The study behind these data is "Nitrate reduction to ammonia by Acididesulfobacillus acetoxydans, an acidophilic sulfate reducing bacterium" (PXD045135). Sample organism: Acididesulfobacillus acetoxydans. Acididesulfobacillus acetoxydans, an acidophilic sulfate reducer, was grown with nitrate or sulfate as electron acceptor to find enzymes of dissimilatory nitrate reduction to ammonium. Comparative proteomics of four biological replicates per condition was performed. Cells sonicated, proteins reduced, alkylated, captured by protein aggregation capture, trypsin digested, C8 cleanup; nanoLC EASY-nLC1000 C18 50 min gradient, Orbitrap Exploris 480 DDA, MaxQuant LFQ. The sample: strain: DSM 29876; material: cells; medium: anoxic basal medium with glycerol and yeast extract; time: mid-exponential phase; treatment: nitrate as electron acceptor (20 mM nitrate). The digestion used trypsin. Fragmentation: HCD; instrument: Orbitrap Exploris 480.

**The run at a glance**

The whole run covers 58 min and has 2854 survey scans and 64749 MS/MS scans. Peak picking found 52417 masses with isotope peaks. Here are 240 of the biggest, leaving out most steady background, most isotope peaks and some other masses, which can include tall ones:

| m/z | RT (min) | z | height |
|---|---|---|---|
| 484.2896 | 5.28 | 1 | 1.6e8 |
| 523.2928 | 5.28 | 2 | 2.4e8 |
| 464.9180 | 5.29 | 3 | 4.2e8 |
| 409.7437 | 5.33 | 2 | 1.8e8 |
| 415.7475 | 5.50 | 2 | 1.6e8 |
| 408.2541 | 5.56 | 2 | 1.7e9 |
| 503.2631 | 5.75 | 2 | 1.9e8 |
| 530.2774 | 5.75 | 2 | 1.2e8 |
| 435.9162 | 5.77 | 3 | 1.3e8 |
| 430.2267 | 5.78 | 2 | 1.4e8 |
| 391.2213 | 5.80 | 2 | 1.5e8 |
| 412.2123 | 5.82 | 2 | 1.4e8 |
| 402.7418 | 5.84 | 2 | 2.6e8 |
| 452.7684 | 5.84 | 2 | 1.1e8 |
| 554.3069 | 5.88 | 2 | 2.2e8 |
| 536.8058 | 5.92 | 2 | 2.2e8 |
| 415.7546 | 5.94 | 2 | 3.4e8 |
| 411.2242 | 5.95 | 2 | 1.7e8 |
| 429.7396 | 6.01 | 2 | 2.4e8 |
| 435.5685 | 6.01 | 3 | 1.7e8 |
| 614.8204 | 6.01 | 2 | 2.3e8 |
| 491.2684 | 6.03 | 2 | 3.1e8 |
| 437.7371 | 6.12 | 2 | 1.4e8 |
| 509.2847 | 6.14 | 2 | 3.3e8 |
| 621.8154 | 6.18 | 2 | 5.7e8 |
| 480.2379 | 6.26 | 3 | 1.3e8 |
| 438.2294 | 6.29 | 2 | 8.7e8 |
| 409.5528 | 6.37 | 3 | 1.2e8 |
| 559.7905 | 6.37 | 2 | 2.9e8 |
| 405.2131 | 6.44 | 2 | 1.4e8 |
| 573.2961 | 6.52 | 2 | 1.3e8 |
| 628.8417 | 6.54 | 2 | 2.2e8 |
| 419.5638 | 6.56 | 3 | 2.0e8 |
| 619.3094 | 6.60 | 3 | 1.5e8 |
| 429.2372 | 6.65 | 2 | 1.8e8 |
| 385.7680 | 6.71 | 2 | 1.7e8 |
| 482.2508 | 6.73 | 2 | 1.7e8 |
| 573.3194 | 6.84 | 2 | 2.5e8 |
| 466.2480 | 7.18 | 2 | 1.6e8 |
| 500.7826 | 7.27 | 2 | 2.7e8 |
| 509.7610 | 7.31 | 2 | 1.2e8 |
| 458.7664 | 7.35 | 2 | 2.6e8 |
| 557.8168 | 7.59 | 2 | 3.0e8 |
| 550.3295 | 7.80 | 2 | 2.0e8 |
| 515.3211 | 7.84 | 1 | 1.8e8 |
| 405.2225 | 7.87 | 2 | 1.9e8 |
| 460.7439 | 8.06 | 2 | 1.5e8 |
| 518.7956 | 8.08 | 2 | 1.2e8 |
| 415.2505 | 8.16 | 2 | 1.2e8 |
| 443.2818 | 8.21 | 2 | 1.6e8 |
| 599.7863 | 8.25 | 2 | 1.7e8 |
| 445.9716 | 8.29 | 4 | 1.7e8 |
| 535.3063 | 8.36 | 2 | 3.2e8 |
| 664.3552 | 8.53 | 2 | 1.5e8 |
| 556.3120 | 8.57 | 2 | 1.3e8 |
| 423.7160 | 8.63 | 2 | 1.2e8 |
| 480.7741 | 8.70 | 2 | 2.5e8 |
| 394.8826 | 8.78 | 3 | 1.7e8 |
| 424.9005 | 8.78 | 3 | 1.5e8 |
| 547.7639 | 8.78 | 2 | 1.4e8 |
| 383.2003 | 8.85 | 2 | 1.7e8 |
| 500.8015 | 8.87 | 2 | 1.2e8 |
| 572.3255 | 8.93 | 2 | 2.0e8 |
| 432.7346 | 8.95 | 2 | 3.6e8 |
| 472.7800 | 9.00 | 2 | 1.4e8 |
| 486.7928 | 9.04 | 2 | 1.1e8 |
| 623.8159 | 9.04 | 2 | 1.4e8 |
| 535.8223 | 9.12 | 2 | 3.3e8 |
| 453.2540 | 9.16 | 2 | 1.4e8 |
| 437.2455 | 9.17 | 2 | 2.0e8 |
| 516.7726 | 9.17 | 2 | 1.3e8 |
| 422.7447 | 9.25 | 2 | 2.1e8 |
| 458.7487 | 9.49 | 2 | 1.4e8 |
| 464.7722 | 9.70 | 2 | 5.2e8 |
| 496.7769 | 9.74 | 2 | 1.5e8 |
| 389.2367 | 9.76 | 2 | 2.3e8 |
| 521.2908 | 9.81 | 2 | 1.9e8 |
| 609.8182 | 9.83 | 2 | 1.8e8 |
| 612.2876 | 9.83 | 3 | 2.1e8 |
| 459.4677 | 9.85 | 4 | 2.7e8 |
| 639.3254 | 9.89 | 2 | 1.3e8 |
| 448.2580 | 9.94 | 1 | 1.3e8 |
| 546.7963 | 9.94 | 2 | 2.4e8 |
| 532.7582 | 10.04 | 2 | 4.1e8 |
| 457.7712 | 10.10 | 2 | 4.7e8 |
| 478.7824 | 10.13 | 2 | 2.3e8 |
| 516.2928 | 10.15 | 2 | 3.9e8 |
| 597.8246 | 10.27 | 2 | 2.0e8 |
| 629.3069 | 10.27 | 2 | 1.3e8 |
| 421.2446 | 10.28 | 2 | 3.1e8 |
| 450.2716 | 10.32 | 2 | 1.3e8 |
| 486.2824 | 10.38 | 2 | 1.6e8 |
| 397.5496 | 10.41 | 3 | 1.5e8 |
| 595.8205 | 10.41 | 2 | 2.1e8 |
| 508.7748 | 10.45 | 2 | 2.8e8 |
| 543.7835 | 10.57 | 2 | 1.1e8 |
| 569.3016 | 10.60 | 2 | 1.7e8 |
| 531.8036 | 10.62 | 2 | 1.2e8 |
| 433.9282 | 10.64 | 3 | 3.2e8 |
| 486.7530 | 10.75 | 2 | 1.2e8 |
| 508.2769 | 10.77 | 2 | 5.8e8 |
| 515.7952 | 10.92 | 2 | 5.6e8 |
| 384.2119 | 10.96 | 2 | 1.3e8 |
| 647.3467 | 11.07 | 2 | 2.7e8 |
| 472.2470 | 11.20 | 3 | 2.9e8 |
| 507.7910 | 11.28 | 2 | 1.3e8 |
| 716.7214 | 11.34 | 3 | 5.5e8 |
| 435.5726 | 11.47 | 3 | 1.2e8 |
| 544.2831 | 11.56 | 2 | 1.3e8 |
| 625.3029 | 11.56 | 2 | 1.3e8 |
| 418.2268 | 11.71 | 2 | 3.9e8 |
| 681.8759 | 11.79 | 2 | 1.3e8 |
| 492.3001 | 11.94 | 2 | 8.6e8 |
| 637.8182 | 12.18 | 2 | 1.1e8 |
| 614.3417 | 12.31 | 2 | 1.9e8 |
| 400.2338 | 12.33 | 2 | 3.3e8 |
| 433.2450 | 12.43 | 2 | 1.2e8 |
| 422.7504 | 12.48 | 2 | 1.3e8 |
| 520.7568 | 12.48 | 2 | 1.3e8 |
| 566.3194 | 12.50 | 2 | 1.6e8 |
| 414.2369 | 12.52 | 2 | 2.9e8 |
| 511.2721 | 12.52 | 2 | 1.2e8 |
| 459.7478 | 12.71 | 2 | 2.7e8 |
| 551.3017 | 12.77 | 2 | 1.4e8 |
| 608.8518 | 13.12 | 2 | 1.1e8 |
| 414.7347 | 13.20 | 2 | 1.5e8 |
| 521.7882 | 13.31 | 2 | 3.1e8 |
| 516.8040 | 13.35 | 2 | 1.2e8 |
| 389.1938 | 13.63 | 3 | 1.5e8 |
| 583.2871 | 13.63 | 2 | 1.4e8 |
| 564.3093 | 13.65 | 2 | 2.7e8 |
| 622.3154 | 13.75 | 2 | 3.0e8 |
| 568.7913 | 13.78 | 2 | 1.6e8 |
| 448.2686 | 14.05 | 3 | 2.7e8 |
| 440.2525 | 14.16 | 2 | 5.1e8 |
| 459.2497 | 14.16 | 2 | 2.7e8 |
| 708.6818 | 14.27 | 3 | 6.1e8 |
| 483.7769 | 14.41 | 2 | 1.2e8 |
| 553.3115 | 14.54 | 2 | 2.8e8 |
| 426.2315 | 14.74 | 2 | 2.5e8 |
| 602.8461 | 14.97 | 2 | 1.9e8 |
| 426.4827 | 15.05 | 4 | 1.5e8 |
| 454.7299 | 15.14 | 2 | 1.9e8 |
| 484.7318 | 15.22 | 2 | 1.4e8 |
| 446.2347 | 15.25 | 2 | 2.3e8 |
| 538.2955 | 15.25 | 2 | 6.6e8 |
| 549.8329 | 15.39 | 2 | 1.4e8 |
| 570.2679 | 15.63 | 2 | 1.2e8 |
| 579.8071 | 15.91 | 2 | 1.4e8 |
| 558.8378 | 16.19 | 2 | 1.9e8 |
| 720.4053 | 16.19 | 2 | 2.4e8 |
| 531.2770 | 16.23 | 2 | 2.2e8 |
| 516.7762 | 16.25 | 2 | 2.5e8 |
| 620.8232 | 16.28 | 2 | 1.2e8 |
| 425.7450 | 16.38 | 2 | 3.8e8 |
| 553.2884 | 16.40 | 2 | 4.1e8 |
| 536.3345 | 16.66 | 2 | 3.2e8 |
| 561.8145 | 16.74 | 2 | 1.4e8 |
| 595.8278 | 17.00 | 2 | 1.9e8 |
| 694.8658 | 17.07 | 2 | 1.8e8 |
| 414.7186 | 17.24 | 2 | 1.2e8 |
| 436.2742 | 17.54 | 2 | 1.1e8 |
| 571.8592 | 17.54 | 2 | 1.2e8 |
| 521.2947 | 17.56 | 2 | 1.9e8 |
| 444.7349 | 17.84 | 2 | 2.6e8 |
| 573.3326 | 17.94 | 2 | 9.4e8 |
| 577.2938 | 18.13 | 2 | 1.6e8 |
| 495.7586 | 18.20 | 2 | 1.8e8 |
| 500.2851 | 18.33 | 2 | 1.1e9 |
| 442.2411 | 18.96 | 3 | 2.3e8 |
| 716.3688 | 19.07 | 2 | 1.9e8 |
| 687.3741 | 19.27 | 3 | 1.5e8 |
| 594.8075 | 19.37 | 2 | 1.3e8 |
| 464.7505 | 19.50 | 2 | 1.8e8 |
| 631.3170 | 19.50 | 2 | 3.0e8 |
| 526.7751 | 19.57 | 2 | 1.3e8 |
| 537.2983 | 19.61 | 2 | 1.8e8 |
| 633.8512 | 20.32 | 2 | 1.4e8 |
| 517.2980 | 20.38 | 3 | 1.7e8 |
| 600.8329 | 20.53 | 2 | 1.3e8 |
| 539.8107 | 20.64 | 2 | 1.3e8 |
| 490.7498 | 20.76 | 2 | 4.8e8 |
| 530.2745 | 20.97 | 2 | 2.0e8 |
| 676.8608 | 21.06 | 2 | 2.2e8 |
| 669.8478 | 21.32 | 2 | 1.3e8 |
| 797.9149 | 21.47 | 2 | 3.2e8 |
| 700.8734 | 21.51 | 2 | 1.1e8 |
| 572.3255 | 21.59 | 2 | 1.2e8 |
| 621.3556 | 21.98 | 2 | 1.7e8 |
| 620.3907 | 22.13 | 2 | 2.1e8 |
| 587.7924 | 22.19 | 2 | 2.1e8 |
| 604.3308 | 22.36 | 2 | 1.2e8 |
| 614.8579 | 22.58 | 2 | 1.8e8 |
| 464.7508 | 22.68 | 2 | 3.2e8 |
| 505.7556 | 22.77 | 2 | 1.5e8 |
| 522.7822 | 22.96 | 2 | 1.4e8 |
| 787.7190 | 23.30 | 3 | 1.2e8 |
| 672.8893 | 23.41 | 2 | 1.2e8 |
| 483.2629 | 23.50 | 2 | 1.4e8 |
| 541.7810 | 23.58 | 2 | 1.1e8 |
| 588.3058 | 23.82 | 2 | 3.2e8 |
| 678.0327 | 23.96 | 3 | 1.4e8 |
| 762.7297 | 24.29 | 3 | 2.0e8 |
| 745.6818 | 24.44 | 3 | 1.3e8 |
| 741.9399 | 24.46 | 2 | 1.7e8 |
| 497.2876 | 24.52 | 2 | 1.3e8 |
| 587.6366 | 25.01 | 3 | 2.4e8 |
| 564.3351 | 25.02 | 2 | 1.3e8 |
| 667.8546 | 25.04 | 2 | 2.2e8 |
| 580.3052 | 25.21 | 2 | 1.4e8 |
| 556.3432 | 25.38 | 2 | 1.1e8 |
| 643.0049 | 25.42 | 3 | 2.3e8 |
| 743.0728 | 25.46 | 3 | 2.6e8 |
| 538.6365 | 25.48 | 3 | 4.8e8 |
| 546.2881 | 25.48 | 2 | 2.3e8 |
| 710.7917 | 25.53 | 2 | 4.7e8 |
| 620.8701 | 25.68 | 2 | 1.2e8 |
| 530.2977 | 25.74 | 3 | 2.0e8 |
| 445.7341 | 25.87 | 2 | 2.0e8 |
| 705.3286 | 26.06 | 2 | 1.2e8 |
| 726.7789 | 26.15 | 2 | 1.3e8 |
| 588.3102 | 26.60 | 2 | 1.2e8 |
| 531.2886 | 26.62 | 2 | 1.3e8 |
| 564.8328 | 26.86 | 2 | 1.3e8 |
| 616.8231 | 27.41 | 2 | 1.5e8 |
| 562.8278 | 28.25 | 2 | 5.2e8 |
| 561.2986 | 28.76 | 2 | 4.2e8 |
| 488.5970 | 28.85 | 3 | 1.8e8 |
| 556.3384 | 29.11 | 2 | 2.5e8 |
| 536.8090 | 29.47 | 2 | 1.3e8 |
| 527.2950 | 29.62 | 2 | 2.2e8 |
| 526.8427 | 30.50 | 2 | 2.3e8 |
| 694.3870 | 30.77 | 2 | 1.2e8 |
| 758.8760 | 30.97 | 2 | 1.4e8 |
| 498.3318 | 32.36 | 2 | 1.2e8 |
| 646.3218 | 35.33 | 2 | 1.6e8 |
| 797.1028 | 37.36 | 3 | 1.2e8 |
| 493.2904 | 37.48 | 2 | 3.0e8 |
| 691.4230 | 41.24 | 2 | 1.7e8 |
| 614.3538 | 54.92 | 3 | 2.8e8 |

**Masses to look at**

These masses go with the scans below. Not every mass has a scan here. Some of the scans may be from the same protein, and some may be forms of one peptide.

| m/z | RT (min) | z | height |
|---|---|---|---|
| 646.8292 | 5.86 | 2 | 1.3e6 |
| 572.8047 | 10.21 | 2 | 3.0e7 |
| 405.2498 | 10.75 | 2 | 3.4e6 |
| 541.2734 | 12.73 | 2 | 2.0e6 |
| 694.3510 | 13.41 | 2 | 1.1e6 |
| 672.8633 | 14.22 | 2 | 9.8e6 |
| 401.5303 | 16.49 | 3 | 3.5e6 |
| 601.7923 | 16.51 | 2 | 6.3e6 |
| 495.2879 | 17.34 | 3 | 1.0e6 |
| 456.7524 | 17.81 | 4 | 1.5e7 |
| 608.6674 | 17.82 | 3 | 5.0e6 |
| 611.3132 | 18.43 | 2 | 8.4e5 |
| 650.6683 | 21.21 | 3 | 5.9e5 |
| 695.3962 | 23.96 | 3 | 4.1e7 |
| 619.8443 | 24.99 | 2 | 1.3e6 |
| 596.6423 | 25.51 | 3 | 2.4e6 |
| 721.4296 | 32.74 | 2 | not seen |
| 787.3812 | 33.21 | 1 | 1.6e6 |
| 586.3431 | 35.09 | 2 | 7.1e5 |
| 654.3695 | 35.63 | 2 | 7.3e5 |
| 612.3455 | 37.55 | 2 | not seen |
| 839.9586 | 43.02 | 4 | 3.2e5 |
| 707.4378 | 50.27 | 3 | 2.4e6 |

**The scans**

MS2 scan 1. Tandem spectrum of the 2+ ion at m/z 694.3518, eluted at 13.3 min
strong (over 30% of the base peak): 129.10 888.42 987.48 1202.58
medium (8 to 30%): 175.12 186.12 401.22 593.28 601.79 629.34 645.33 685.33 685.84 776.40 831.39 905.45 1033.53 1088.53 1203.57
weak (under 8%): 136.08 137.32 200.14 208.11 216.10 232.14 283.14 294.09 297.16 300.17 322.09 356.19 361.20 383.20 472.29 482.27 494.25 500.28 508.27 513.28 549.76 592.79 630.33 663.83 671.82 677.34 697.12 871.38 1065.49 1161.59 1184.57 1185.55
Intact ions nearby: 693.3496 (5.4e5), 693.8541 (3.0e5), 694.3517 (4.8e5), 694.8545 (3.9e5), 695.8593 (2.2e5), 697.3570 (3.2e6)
Assignments:
175.12,y1
186.12,b2
216.10,internal NT
283.14,b3-17
300.17,b3
361.20,y2
383.20,b4-18
401.22,b4
472.29,a5
482.27,b5-18
494.25,y8^2
500.28,b5
508.27,y3
592.79,y10-18^2
593.28,y10-17^2
601.79,y10^2
645.33,y4
685.84,p-17^2
831.39,y6
871.38,y7-17
888.42,y7
987.48,y8
1088.53,y9
1184.57,y10-18
1185.55,y10-17
1202.58,y10
Best candidate: GKNTVGGEHFWR (confidence 99%)
From: Bacterial extracellular solute-binding protein, family 5, conserved site (DEACI_0594, A0A8S0W1U8)

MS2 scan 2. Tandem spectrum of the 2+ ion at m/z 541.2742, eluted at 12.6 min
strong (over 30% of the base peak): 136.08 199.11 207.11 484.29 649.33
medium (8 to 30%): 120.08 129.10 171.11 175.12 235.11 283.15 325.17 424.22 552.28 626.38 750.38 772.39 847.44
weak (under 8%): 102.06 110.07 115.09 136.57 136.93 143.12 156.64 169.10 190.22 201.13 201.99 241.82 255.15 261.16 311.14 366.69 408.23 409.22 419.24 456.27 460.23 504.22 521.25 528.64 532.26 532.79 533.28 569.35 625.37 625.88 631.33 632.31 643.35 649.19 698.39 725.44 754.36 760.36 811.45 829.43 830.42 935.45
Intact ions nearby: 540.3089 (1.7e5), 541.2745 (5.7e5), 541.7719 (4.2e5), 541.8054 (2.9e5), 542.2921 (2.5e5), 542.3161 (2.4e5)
Assignments:
120.08,imm. F
129.10,y1-18
136.08,imm. Y
169.10,internal AP
171.11,internal PT-28
199.11,internal PT
207.11,a2
235.11,b2
261.16,y2
325.17,y6^2
408.23,y3
424.22,y8^2
532.26,p-18^2
552.28,y5
631.33,y6-18
632.31,y6-17
649.33,y6
750.38,y7
829.43,y8-18
847.44,y8
Best candidate: YAPTPGSFNK (confidence 99%)
From: Formylmethanofuran dehydrogenase subunit E (DEACI_1438, A0A8S0XX59)

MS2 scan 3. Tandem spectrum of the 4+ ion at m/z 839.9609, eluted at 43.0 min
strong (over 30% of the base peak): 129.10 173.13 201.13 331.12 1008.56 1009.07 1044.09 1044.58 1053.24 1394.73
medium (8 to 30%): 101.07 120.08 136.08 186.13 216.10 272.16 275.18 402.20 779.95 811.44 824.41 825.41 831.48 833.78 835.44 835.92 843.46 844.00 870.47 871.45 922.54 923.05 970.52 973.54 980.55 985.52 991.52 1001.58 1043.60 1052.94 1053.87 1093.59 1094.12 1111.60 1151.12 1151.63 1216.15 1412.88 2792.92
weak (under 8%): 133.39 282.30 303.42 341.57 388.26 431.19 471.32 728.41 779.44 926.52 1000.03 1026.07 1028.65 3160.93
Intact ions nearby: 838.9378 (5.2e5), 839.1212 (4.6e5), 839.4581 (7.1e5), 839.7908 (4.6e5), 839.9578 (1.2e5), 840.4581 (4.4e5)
Assignments:
101.07,imm. Q
129.10,y1-18
136.08,imm. Y
173.13,a2
186.13,y2-18
201.13,b2
272.16,b3
275.18,y3
388.26,y4
831.48,y7
835.44,p-18^4
843.46,y15^2
926.52,b10
991.52,y28^3
1001.58,y9
1216.15,y22^2
Best candidate: TVAIGKPGMAPLGDYTVESLQNLGLWEKIAGK (confidence 90%)
From: Bacterial extracellular solute-binding protein, family 5, conserved site (DEACI_0594, A0A8S0W1U8)

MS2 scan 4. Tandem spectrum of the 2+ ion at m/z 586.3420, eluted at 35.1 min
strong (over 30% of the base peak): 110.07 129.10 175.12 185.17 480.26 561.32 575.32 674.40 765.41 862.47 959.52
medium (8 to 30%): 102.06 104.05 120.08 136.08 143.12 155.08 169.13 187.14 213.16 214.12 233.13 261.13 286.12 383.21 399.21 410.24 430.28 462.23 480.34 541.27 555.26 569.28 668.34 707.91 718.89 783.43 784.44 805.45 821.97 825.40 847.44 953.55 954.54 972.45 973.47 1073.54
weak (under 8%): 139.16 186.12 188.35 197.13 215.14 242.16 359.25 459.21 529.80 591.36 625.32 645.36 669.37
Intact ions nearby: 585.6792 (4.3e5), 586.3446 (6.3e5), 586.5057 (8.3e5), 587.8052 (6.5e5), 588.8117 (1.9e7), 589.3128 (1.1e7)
Assignments:
104.05,imm. M
175.12,y1
185.17,a2
213.16,b2
286.12,internal PGM
359.25,y3
399.21,internal PGML
430.28,y4
480.26,y9^2
529.80,y10^2
561.32,y5
674.40,y6
805.45,y7
862.47,y8
959.52,y9
Best candidate: IVPGMLMAALR (confidence 99%)
From: Dihydroxy-acid dehydratase (ilvD, A0A8S0VX72)

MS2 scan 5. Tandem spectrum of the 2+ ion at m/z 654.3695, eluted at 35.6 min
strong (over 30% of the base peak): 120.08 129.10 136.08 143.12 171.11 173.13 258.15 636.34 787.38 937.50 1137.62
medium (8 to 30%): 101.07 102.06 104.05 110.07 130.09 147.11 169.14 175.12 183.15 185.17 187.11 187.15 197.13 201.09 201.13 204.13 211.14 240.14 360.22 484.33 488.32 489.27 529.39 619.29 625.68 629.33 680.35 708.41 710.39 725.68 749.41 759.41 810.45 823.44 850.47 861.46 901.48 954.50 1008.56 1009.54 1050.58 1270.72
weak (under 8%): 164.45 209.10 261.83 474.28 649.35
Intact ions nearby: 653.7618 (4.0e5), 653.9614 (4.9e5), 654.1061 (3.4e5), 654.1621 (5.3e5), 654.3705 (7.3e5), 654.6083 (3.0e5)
Assignments:
102.06,imm. E
120.08,imm. F
129.10,y1-18
130.09,y1-17
143.12,a2
147.11,y1
171.11,b2
173.13,internal SL-28
187.11,y2-17
201.13,internal SL
204.13,y2
240.14,b3-18
258.15,b3
360.22,y4
489.27,y5
636.34,y6
749.41,y7
850.47,y8
937.50,y9
1050.58,y10
1137.62,y11
Best candidate: AVSLSTIFEGVGK (confidence 99%)
From: Dihydroxy-acid dehydratase (ilvD, A0A8S0VX72)

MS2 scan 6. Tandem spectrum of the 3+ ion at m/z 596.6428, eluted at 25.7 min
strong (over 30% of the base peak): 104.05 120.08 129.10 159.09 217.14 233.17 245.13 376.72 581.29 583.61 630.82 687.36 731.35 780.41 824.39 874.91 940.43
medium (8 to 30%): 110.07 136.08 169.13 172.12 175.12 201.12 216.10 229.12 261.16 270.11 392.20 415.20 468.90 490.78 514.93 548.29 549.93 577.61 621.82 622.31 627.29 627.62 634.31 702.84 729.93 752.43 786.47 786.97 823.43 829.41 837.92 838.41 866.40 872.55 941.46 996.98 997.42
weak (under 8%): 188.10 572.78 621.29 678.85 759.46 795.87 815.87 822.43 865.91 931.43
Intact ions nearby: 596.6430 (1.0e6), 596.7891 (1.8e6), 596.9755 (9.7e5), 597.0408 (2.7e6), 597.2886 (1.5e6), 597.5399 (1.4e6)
Assignments:
159.09,imm. W
175.12,y1
201.12,a2
229.12,b2
415.20,b3
572.78,y9-17^2
581.29,y9^2
621.82,y10-18^2
622.31,y10-17^2
630.82,y10^2
678.85,y11-17^2
687.36,y11^2
780.41,y12^2
829.41,y13-17^2
837.92,y13^2
Best candidate: LDWLVSAEEEERRR (confidence 90%)
From: Dihydroxy-acid dehydratase (ilvD, A0A8S0VX72)

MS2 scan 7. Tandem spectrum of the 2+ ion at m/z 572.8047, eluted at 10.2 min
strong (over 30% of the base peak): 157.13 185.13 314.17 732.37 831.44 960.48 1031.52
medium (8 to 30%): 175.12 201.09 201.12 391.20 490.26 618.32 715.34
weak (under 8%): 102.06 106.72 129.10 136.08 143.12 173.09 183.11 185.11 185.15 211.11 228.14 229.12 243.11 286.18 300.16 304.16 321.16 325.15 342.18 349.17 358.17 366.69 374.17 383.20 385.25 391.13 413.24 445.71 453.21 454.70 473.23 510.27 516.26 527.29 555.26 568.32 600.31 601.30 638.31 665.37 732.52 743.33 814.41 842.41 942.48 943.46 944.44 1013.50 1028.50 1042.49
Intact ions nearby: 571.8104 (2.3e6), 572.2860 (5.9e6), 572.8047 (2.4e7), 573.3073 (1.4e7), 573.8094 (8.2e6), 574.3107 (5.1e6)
Assignments:
102.06,imm. E
157.13,a2
173.09,internal AE-28
175.12,y1
185.13,b2
201.09,internal AE
201.12,internal EV-28
211.11,internal EV-18
228.14,internal QV
229.12,internal EV
243.11,internal NQ
286.18,a3
300.16,internal AEV
304.16,y2
314.17,b3
342.18,internal VNQ
358.17,y6-17^2
366.69,y6^2
374.17,y3-17
385.25,a4
391.20,y3
413.24,b4
473.23,y4-17
490.26,y4
516.26,y9^2
527.29,b5
600.31,y5-18
601.30,y5-17
618.32,y5
638.31,b6-17
715.34,y6-17
732.37,y6
814.41,y7-17
831.44,y7
942.48,y8-18
943.46,y8-17
960.48,y8
1013.50,y9-18
1031.52,y9
Best candidate: LAEVNQVSER (confidence 99%)
From: Dihydroxy-acid dehydratase (ilvD, A0A8S0VX72)

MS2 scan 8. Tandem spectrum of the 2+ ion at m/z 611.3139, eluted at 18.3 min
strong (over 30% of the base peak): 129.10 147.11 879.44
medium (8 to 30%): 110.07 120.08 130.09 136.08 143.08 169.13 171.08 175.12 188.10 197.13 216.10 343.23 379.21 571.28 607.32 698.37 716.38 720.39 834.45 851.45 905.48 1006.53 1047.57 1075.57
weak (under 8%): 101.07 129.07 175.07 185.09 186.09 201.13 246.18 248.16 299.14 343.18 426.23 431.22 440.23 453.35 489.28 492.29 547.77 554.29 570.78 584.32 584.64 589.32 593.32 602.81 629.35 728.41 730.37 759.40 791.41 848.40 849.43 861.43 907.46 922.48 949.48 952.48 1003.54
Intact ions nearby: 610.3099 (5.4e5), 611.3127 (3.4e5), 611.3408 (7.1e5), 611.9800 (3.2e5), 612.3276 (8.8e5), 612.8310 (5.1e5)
Assignments:
129.10,y1-18
130.09,y1-17
147.11,y1
188.10,a2
216.10,b2
248.16,y2
299.14,b3-18
379.21,y3
492.29,y4
554.29,y10^2
602.81,p-17^2
607.32,y5
720.39,y6
834.45,y7
905.48,y8
1006.53,y9
Best candidate: NTTANIDIMTK (confidence 99%)
From: Conserved protein (DEACI_2399, A0A8S0WYY6)

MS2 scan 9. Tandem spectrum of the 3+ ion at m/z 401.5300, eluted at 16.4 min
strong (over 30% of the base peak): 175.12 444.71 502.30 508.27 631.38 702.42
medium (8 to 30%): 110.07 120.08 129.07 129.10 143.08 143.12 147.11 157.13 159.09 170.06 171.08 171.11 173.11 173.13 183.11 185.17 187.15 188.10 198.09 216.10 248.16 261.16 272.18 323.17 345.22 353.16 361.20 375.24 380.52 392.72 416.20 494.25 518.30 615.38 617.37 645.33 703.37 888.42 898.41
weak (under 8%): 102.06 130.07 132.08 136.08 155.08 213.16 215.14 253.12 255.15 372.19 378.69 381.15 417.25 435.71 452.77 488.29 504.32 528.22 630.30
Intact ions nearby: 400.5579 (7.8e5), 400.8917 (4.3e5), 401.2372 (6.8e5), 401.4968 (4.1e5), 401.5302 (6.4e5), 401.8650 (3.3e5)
Against scan 1, the neutral mass is about 185.12 Da lighter. Recurring here: that scan's y1, y2, y3, y4, y7 and y8^2. Shifted by that mass: scan 1's b4 to 216.10 (b2 here).
Assignments:
102.06,imm. E
110.07,imm. H
120.08,imm. F
159.09,imm. W
175.12,y1
188.10,a2
198.09,b2-18
216.10,b2
323.17,y4^2
361.20,y2
372.19,b4
378.69,y5-18^2
381.15,internal GGEH
416.20,y6^2
435.71,y7-18^2
444.71,y7^2
494.25,y8^2
508.27,y3
645.33,y4
888.42,y7
Best candidate: NTVGGEHFWR (confidence 99%)
From: Bacterial extracellular solute-binding protein, family 5, conserved site (DEACI_0594, A0A8S0W1U8)

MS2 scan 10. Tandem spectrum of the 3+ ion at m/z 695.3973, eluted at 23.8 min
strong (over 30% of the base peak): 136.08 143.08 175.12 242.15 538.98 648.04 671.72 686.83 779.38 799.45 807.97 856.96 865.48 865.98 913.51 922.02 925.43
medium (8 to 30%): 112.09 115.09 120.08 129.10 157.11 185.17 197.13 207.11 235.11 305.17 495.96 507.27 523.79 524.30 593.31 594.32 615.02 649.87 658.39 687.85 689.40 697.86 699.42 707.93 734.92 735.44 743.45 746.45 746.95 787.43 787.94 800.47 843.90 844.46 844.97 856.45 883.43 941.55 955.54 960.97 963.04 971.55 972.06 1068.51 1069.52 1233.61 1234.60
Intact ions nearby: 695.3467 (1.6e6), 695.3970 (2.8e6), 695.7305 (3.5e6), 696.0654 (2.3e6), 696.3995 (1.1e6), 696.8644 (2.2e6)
Assignments:
112.09,imm. R-17
115.09,a2
136.08,imm. Y
143.08,b2
157.11,y1-18
175.12,y1
242.15,b3
523.79,y9^2
593.31,y5
615.02,y16^3
648.04,y17^3
649.87,y11-17^2
658.39,y11^2
671.72,y18^3
689.40,p-18^3
699.42,y12-17^2
707.93,y12^2
734.92,y13-17^2
743.45,y13^2
746.45,b14^2
746.95,b14^2+i
799.45,y14-17^2
807.97,y14^2
856.45,y15-18^2
856.96,y15-17^2
865.48,y15^2
865.98,y15^2+i
913.51,y16-17^2
922.02,y16^2
955.54,b18^2
963.04,y17-17^2
971.55,y17^2
Best candidate: AAVLDEAVIRPLSRPYSAR (confidence 99%)
From: Dihydroxy-acid dehydratase (ilvD, A0A8S0VX72)

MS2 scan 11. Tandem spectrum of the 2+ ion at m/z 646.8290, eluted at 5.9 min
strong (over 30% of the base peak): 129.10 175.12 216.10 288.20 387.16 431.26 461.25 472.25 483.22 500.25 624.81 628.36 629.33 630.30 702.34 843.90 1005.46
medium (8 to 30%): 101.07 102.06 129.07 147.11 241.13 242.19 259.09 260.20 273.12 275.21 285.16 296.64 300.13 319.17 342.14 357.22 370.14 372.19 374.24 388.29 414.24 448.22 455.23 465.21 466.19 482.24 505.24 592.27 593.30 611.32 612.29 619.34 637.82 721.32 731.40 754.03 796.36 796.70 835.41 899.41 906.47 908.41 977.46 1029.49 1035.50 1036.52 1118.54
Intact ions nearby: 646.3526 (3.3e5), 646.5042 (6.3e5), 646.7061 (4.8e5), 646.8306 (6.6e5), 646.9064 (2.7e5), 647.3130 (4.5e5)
Assignments:
102.06,imm. E
175.12,y1
241.13,b2-17
288.20,y2
619.34,y5
637.82,p-18^2
977.46,a9
1005.46,b9
1035.50,y9
1118.54,b10
Best candidate: TREASETTEIR (confidence 99%)
From: Bacterial extracellular solute-binding protein, family 5, conserved site (DEACI_0594, A0A8S0W1U8)
Another precursor seems to contribute: VKDEAGGGQGAEAGGKEPGEPRQTAEESGESGR [z=5] - y3 319.17, y4 448.22, y5 505.24, y6 592.27, y7 721.32

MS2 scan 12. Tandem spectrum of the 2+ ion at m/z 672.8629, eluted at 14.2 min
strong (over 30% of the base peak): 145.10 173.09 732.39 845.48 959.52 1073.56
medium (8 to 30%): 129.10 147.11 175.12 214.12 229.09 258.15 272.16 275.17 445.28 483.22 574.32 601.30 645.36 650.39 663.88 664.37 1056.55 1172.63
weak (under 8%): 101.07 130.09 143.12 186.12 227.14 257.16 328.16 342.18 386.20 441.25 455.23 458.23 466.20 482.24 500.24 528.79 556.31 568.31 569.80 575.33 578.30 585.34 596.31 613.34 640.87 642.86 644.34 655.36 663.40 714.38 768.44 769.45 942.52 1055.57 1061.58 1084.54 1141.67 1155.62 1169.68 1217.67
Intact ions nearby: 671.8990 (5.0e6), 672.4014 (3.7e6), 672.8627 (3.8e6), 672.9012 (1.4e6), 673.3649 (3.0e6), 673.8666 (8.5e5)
Assignments:
101.07,imm. Q
129.10,y1-18
130.09,y1-17
145.10,a2
147.11,y1
173.09,b2
186.12,internal VN-28
214.12,internal VN
229.09,internal NN
257.16,y2-18
258.15,y2-17
272.16,b3
275.17,y2
328.16,internal VNN
342.18,internal NNL
386.20,b4
441.25,internal VNNL
445.28,y4
482.24,b5-18
483.22,b5-17
556.31,y5-18
574.32,y5
578.30,y11-17^2
596.31,b6-17
613.34,b6
645.36,y6
714.38,y7-18
732.39,y7
845.48,y8
959.52,y9
1056.55,y10-17
1073.56,y10
1155.62,y11-17
1172.63,y11
Best candidate: TAVNNLSAEGIQK (confidence 99%)
From: UDP-N-acetylglucosamine 2-epimerase (Non-hydrolysing) (DEACI_0260, A0A8S0WKV1)

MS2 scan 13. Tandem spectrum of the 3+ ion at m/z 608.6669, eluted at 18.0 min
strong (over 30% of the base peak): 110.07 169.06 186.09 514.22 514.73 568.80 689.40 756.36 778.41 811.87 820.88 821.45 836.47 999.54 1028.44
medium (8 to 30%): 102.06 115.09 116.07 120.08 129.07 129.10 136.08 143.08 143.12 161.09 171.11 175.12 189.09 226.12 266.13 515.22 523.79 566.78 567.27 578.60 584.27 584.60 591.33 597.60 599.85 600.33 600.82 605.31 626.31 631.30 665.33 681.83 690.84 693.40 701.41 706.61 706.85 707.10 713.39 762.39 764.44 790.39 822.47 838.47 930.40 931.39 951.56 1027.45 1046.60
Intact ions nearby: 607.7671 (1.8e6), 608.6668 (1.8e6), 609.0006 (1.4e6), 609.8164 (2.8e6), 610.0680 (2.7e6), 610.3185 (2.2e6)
Assignments:
102.06,imm. E
110.07,imm. H
129.10,y1-18
136.08,imm. Y
143.12,a2
171.11,b2
523.79,y9^2
665.33,b6
693.40,y5
713.39,y12^2
764.44,y6
778.41,b7
Best candidate: VADLHEIPQGAYNIRK (confidence 90%)
From: Conserved protein (DEACI_2399, A0A8S0WYY6)

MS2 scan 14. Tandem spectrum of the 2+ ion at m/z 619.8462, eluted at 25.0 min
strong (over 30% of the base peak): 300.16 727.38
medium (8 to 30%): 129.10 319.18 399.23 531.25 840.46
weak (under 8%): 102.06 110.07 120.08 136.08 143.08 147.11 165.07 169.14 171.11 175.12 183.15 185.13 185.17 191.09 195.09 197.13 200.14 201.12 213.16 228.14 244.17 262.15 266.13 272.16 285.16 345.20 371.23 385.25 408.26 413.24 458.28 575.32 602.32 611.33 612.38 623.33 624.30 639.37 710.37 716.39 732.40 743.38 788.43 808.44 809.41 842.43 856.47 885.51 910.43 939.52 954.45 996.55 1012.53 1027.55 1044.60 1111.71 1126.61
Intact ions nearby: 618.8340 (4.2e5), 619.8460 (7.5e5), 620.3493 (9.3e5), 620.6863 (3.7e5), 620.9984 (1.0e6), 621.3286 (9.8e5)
Assignments:
169.14,internal PV-28
175.12,y1
185.17,internal IV-28
197.13,internal PV
213.16,internal IV
272.16,a3
300.16,b3
319.18,y3
371.23,a4
399.23,b4
531.25,y5
575.32,y11-18^2
611.33,p-17^2
727.38,y7
840.46,y8
939.52,y9
Best candidate: ADIVIPVPDSGR (confidence 99%)
From: Amidophosphoribosyltransferase (purF, A0A8S0X4Q0)

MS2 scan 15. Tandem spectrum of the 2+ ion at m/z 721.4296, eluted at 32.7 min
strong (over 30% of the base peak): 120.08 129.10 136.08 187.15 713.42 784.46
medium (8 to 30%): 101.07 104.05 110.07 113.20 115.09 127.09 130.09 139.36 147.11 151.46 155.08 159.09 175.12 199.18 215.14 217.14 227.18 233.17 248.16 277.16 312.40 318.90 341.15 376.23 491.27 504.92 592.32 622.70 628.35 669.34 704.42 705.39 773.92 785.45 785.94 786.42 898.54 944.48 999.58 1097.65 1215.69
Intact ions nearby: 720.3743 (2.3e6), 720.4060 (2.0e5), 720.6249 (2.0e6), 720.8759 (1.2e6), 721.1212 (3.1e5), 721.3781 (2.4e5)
Assignments:
120.08,imm. F
129.10,y1-18
130.09,y1-17
147.11,y1
199.18,a2
227.18,b2
713.42,y7
784.46,y8
1215.69,y12
Best candidate: ILFGNLAPEGAVIK (confidence 85%); something else (confidence 15%)
From: Dihydroxy-acid dehydratase (ilvD, A0A8S0VX72)

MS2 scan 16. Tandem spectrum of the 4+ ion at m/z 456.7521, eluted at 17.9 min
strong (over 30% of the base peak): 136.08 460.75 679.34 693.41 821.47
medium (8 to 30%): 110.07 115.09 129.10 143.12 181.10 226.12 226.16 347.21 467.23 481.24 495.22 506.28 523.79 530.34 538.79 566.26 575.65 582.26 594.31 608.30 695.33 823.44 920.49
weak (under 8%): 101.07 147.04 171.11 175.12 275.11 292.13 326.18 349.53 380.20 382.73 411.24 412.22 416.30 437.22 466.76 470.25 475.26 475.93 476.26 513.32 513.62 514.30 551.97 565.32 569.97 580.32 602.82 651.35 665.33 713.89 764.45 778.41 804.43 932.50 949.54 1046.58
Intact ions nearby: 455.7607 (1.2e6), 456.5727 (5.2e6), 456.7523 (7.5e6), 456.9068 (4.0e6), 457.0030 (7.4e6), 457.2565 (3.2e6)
The same neutral mass as scan 13, in a different charge state and at about the same time. Recurring here: that scan's b2, b6, b7, y5, y6 and y9^2.
Assignments:
101.07,imm. Q
110.07,imm. H
129.10,y1-18
136.08,imm. Y
143.12,a2
171.11,b2
226.12,internal PQ
292.13,internal GAY
347.21,y5^2
349.53,y9^3
380.20,internal LHE
382.73,y6^2
411.24,y7^2
416.30,y3
437.22,internal ADLH
466.76,y8-17^2
475.26,y8^2
475.93,y12^3
476.26,y12^3+i
495.22,internal DLHE
513.32,y4-17
513.62,y13^3
523.79,y9^2
530.34,y4
551.97,y14^3
575.65,y15^3
665.33,b6
693.41,y5
764.45,y6
778.41,b7
804.43,y7-17
821.47,y7
932.50,y8-17
949.54,y8
1046.58,y9
Best candidate: VADLHEIPQGAYNIRK (confidence 99%)
From: Conserved protein (DEACI_2399, A0A8S0WYY6)

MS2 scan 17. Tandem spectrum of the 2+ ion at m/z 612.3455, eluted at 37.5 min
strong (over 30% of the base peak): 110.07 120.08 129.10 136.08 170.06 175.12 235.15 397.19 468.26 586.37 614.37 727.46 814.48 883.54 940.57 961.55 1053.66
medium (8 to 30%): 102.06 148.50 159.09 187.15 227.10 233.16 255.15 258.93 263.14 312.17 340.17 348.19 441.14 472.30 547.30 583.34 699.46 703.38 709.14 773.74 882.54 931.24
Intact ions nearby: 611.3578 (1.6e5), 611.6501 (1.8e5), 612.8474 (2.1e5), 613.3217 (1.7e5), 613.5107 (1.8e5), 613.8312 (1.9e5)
Assignments:
120.08,imm. F
136.08,imm. Y
175.12,y1
235.15,a2
263.14,b2
586.37,y5
699.46,y6
814.48,y7
961.55,y8
Best candidate: VYFDIALLNR (confidence 99%)
From: Bacterial extracellular solute-binding protein, family 5, conserved site (DEACI_0594, A0A8S0W1U8)

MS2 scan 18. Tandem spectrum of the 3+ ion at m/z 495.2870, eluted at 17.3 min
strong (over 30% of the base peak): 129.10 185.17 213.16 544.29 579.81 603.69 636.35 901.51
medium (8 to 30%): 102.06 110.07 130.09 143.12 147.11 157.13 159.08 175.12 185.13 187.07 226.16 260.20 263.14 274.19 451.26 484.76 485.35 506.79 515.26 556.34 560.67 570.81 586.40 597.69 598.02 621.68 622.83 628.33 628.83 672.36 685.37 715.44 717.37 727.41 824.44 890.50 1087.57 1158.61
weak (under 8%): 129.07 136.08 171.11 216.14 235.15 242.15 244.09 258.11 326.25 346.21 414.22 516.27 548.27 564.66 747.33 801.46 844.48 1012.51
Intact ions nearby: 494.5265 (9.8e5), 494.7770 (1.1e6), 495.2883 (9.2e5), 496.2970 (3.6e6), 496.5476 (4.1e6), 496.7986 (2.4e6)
Assignments:
102.06,imm. E
129.07,internal AG
129.10,y1-18
130.09,y1-17
147.11,y1
159.08,internal GE-28
185.17,a2
187.07,internal GE
213.16,b2
226.16,internal PK
242.15,internal LAG
244.09,internal GEG
258.11,internal AGE
260.20,y2
326.25,b3
451.26,y8^2
485.35,y4
544.29,y10^2
570.81,y11-18^2
579.81,y11^2
586.40,y5
636.35,y12^2
715.44,y6
844.48,y7
901.51,y8
1087.57,y10
1158.61,y11
Best candidate: LVLAGEGEETPKLK (confidence 99%)
From: Glycosyl transferase group 1 (DEACI_0253, A0A8S0XUQ0)

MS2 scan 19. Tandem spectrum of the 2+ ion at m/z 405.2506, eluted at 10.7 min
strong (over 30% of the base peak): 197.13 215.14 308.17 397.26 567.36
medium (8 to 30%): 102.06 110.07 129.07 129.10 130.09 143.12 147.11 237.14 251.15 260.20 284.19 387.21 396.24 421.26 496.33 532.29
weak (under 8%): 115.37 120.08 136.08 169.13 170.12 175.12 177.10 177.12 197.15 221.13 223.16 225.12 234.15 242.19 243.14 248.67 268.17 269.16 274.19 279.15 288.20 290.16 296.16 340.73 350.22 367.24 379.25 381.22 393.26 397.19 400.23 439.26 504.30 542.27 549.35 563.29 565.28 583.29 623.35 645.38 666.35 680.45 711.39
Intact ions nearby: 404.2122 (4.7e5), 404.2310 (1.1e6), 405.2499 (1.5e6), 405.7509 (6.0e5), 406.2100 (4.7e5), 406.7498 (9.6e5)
Assignments:
102.06,a1
110.07,imm. H
129.10,y1-18
130.09,y1-17
147.11,y1
215.14,a2
223.16,internal HL-28
225.12,b2-18
237.14,internal VH
242.19,y2-18
243.14,b2
248.67,y4^2
251.15,internal HL
260.20,y2
284.19,y5^2
296.16,b3-18
308.17,internal AVH
340.73,y6^2
350.22,internal VHL
396.24,p-18^2
397.26,y3
421.26,internal IAVH
496.33,y4
532.29,b5-18
567.36,y5
645.38,b6-18
680.45,y6
Best candidate: EIAVHLK (confidence 95%)
From: Amidophosphoribosyltransferase (purF, A0A8S0X4Q0)

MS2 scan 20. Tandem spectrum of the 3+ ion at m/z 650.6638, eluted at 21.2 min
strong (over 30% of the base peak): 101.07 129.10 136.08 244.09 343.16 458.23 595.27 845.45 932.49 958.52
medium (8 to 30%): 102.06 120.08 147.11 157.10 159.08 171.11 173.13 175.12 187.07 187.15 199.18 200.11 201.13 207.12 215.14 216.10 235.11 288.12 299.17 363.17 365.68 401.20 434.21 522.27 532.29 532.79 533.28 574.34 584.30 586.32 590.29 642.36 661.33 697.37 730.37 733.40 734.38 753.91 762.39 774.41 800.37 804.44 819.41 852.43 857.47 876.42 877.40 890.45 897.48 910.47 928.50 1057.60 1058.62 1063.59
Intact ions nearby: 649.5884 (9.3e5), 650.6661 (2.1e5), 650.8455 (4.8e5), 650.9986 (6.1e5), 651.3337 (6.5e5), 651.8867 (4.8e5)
Assignments:
101.07,imm. Q
102.06,imm. E
120.08,imm. F
136.08,imm. Y
187.07,y2-18
200.11,internal GAA
207.12,a2
235.11,b2
244.09,y3-18
343.16,y4-18
363.17,b3
434.21,b4
458.23,y5
522.27,y11-17^2
533.28,b5
586.32,y6
661.33,b6
730.37,b7-18
733.40,y7
804.44,y8
819.41,b8
857.47,y9-18
890.45,b9
932.49,y10
Best candidate: YAQAVQSAAQGAAFKPVGEG (confidence 99%)
From: Dihydroxy-acid dehydratase (ilvD, A0A8S0VX72)

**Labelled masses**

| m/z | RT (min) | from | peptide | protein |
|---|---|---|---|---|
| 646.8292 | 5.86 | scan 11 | TREASETTEIR | Bacterial extracellular solute-binding protein, family 5, conserved site (A0A8S0W1U8) |
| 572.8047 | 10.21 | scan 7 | LAEVNQVSER | ilvD |
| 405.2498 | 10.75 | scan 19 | EIAVHLK | purF |
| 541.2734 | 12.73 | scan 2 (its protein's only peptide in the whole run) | YAPTPGSFNK | Formylmethanofuran dehydrogenase subunit E (A0A8S0XX59) (rests on one peptide) |
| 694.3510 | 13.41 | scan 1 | GKNTVGGEHFWR | Bacterial extracellular solute-binding protein, family 5, conserved site (A0A8S0W1U8) |
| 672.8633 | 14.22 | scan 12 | TAVNNLSAEGIQK | UDP-N-acetylglucosamine 2-epimerase (Non-hydrolysing) (A0A8S0WKV1) |
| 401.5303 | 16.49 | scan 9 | NTVGGEHFWR | Bacterial extracellular solute-binding protein, family 5, conserved site (A0A8S0W1U8) |
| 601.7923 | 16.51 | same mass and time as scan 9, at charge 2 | NTVGGEHFWR | Bacterial extracellular solute-binding protein, family 5, conserved site (A0A8S0W1U8) |
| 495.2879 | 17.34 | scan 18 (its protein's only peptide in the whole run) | LVLAGEGEETPKLK | Glycosyl transferase group 1 (A0A8S0XUQ0) (rests on one peptide) |
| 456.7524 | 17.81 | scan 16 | VADLHEIPQGAYNIRK | Conserved protein (A0A8S0WYY6) |
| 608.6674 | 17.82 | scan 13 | VADLHEIPQGAYNIRK | Conserved protein (A0A8S0WYY6) |
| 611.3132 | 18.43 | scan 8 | NTTANIDIMTK | Conserved protein (A0A8S0WYY6) |
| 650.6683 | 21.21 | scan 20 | YAQAVQSAAQGAAFKPVGEG | ilvD |
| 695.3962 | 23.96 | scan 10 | AAVLDEAVIRPLSRPYSAR | ilvD |
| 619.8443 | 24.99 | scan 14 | ADIVIPVPDSGR | purF |
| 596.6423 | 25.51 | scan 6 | LDWLVSAEEEERRR | ilvD |
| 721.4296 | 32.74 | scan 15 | ILFGNLAPEGAVIK | ilvD |
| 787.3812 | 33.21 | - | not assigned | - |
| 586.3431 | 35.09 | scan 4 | IVPGMLMAALR | ilvD |
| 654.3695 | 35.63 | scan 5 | AVSLSTIFEGVGK | ilvD |
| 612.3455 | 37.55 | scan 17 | VYFDIALLNR | Bacterial extracellular solute-binding protein, family 5, conserved site (A0A8S0W1U8) |
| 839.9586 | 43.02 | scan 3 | TVAIGKPGMAPLGDYTVESLQNLGLWEKIAGK | Bacterial extracellular solute-binding protein, family 5, conserved site (A0A8S0W1U8) |
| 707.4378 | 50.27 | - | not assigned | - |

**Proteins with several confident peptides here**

- Scans 1, 3, 9, 11 and 17: 5 peptides of Bacterial extracellular solute-binding protein, family 5, conserved site (DEACI_0594, A0A8S0W1U8). These scans cover residues 4-14, 121-152 and 201-222 of its 248 residues.
- Scans 4, 5, 6, 7, 10, 15 and 20: 7 peptides of Dihydroxy-acid dehydratase (ilvD, A0A8S0VX72). These scans cover residues 133-143, 165-177, 298-307, 363-381, 386-399, 518-531 and 548-567 of its 567 residues.
- Scans 8, 13 and 16: 2 peptides of Conserved protein (DEACI_2399, A0A8S0WYY6). These scans cover residues 13-28 and 36-46 of its 306 residues.
- Scans 14 and 19: 2 peptides of Amidophosphoribosyltransferase (purF, A0A8S0X4Q0). These scans cover residues 284-295 and 332-338 of its 467 residues.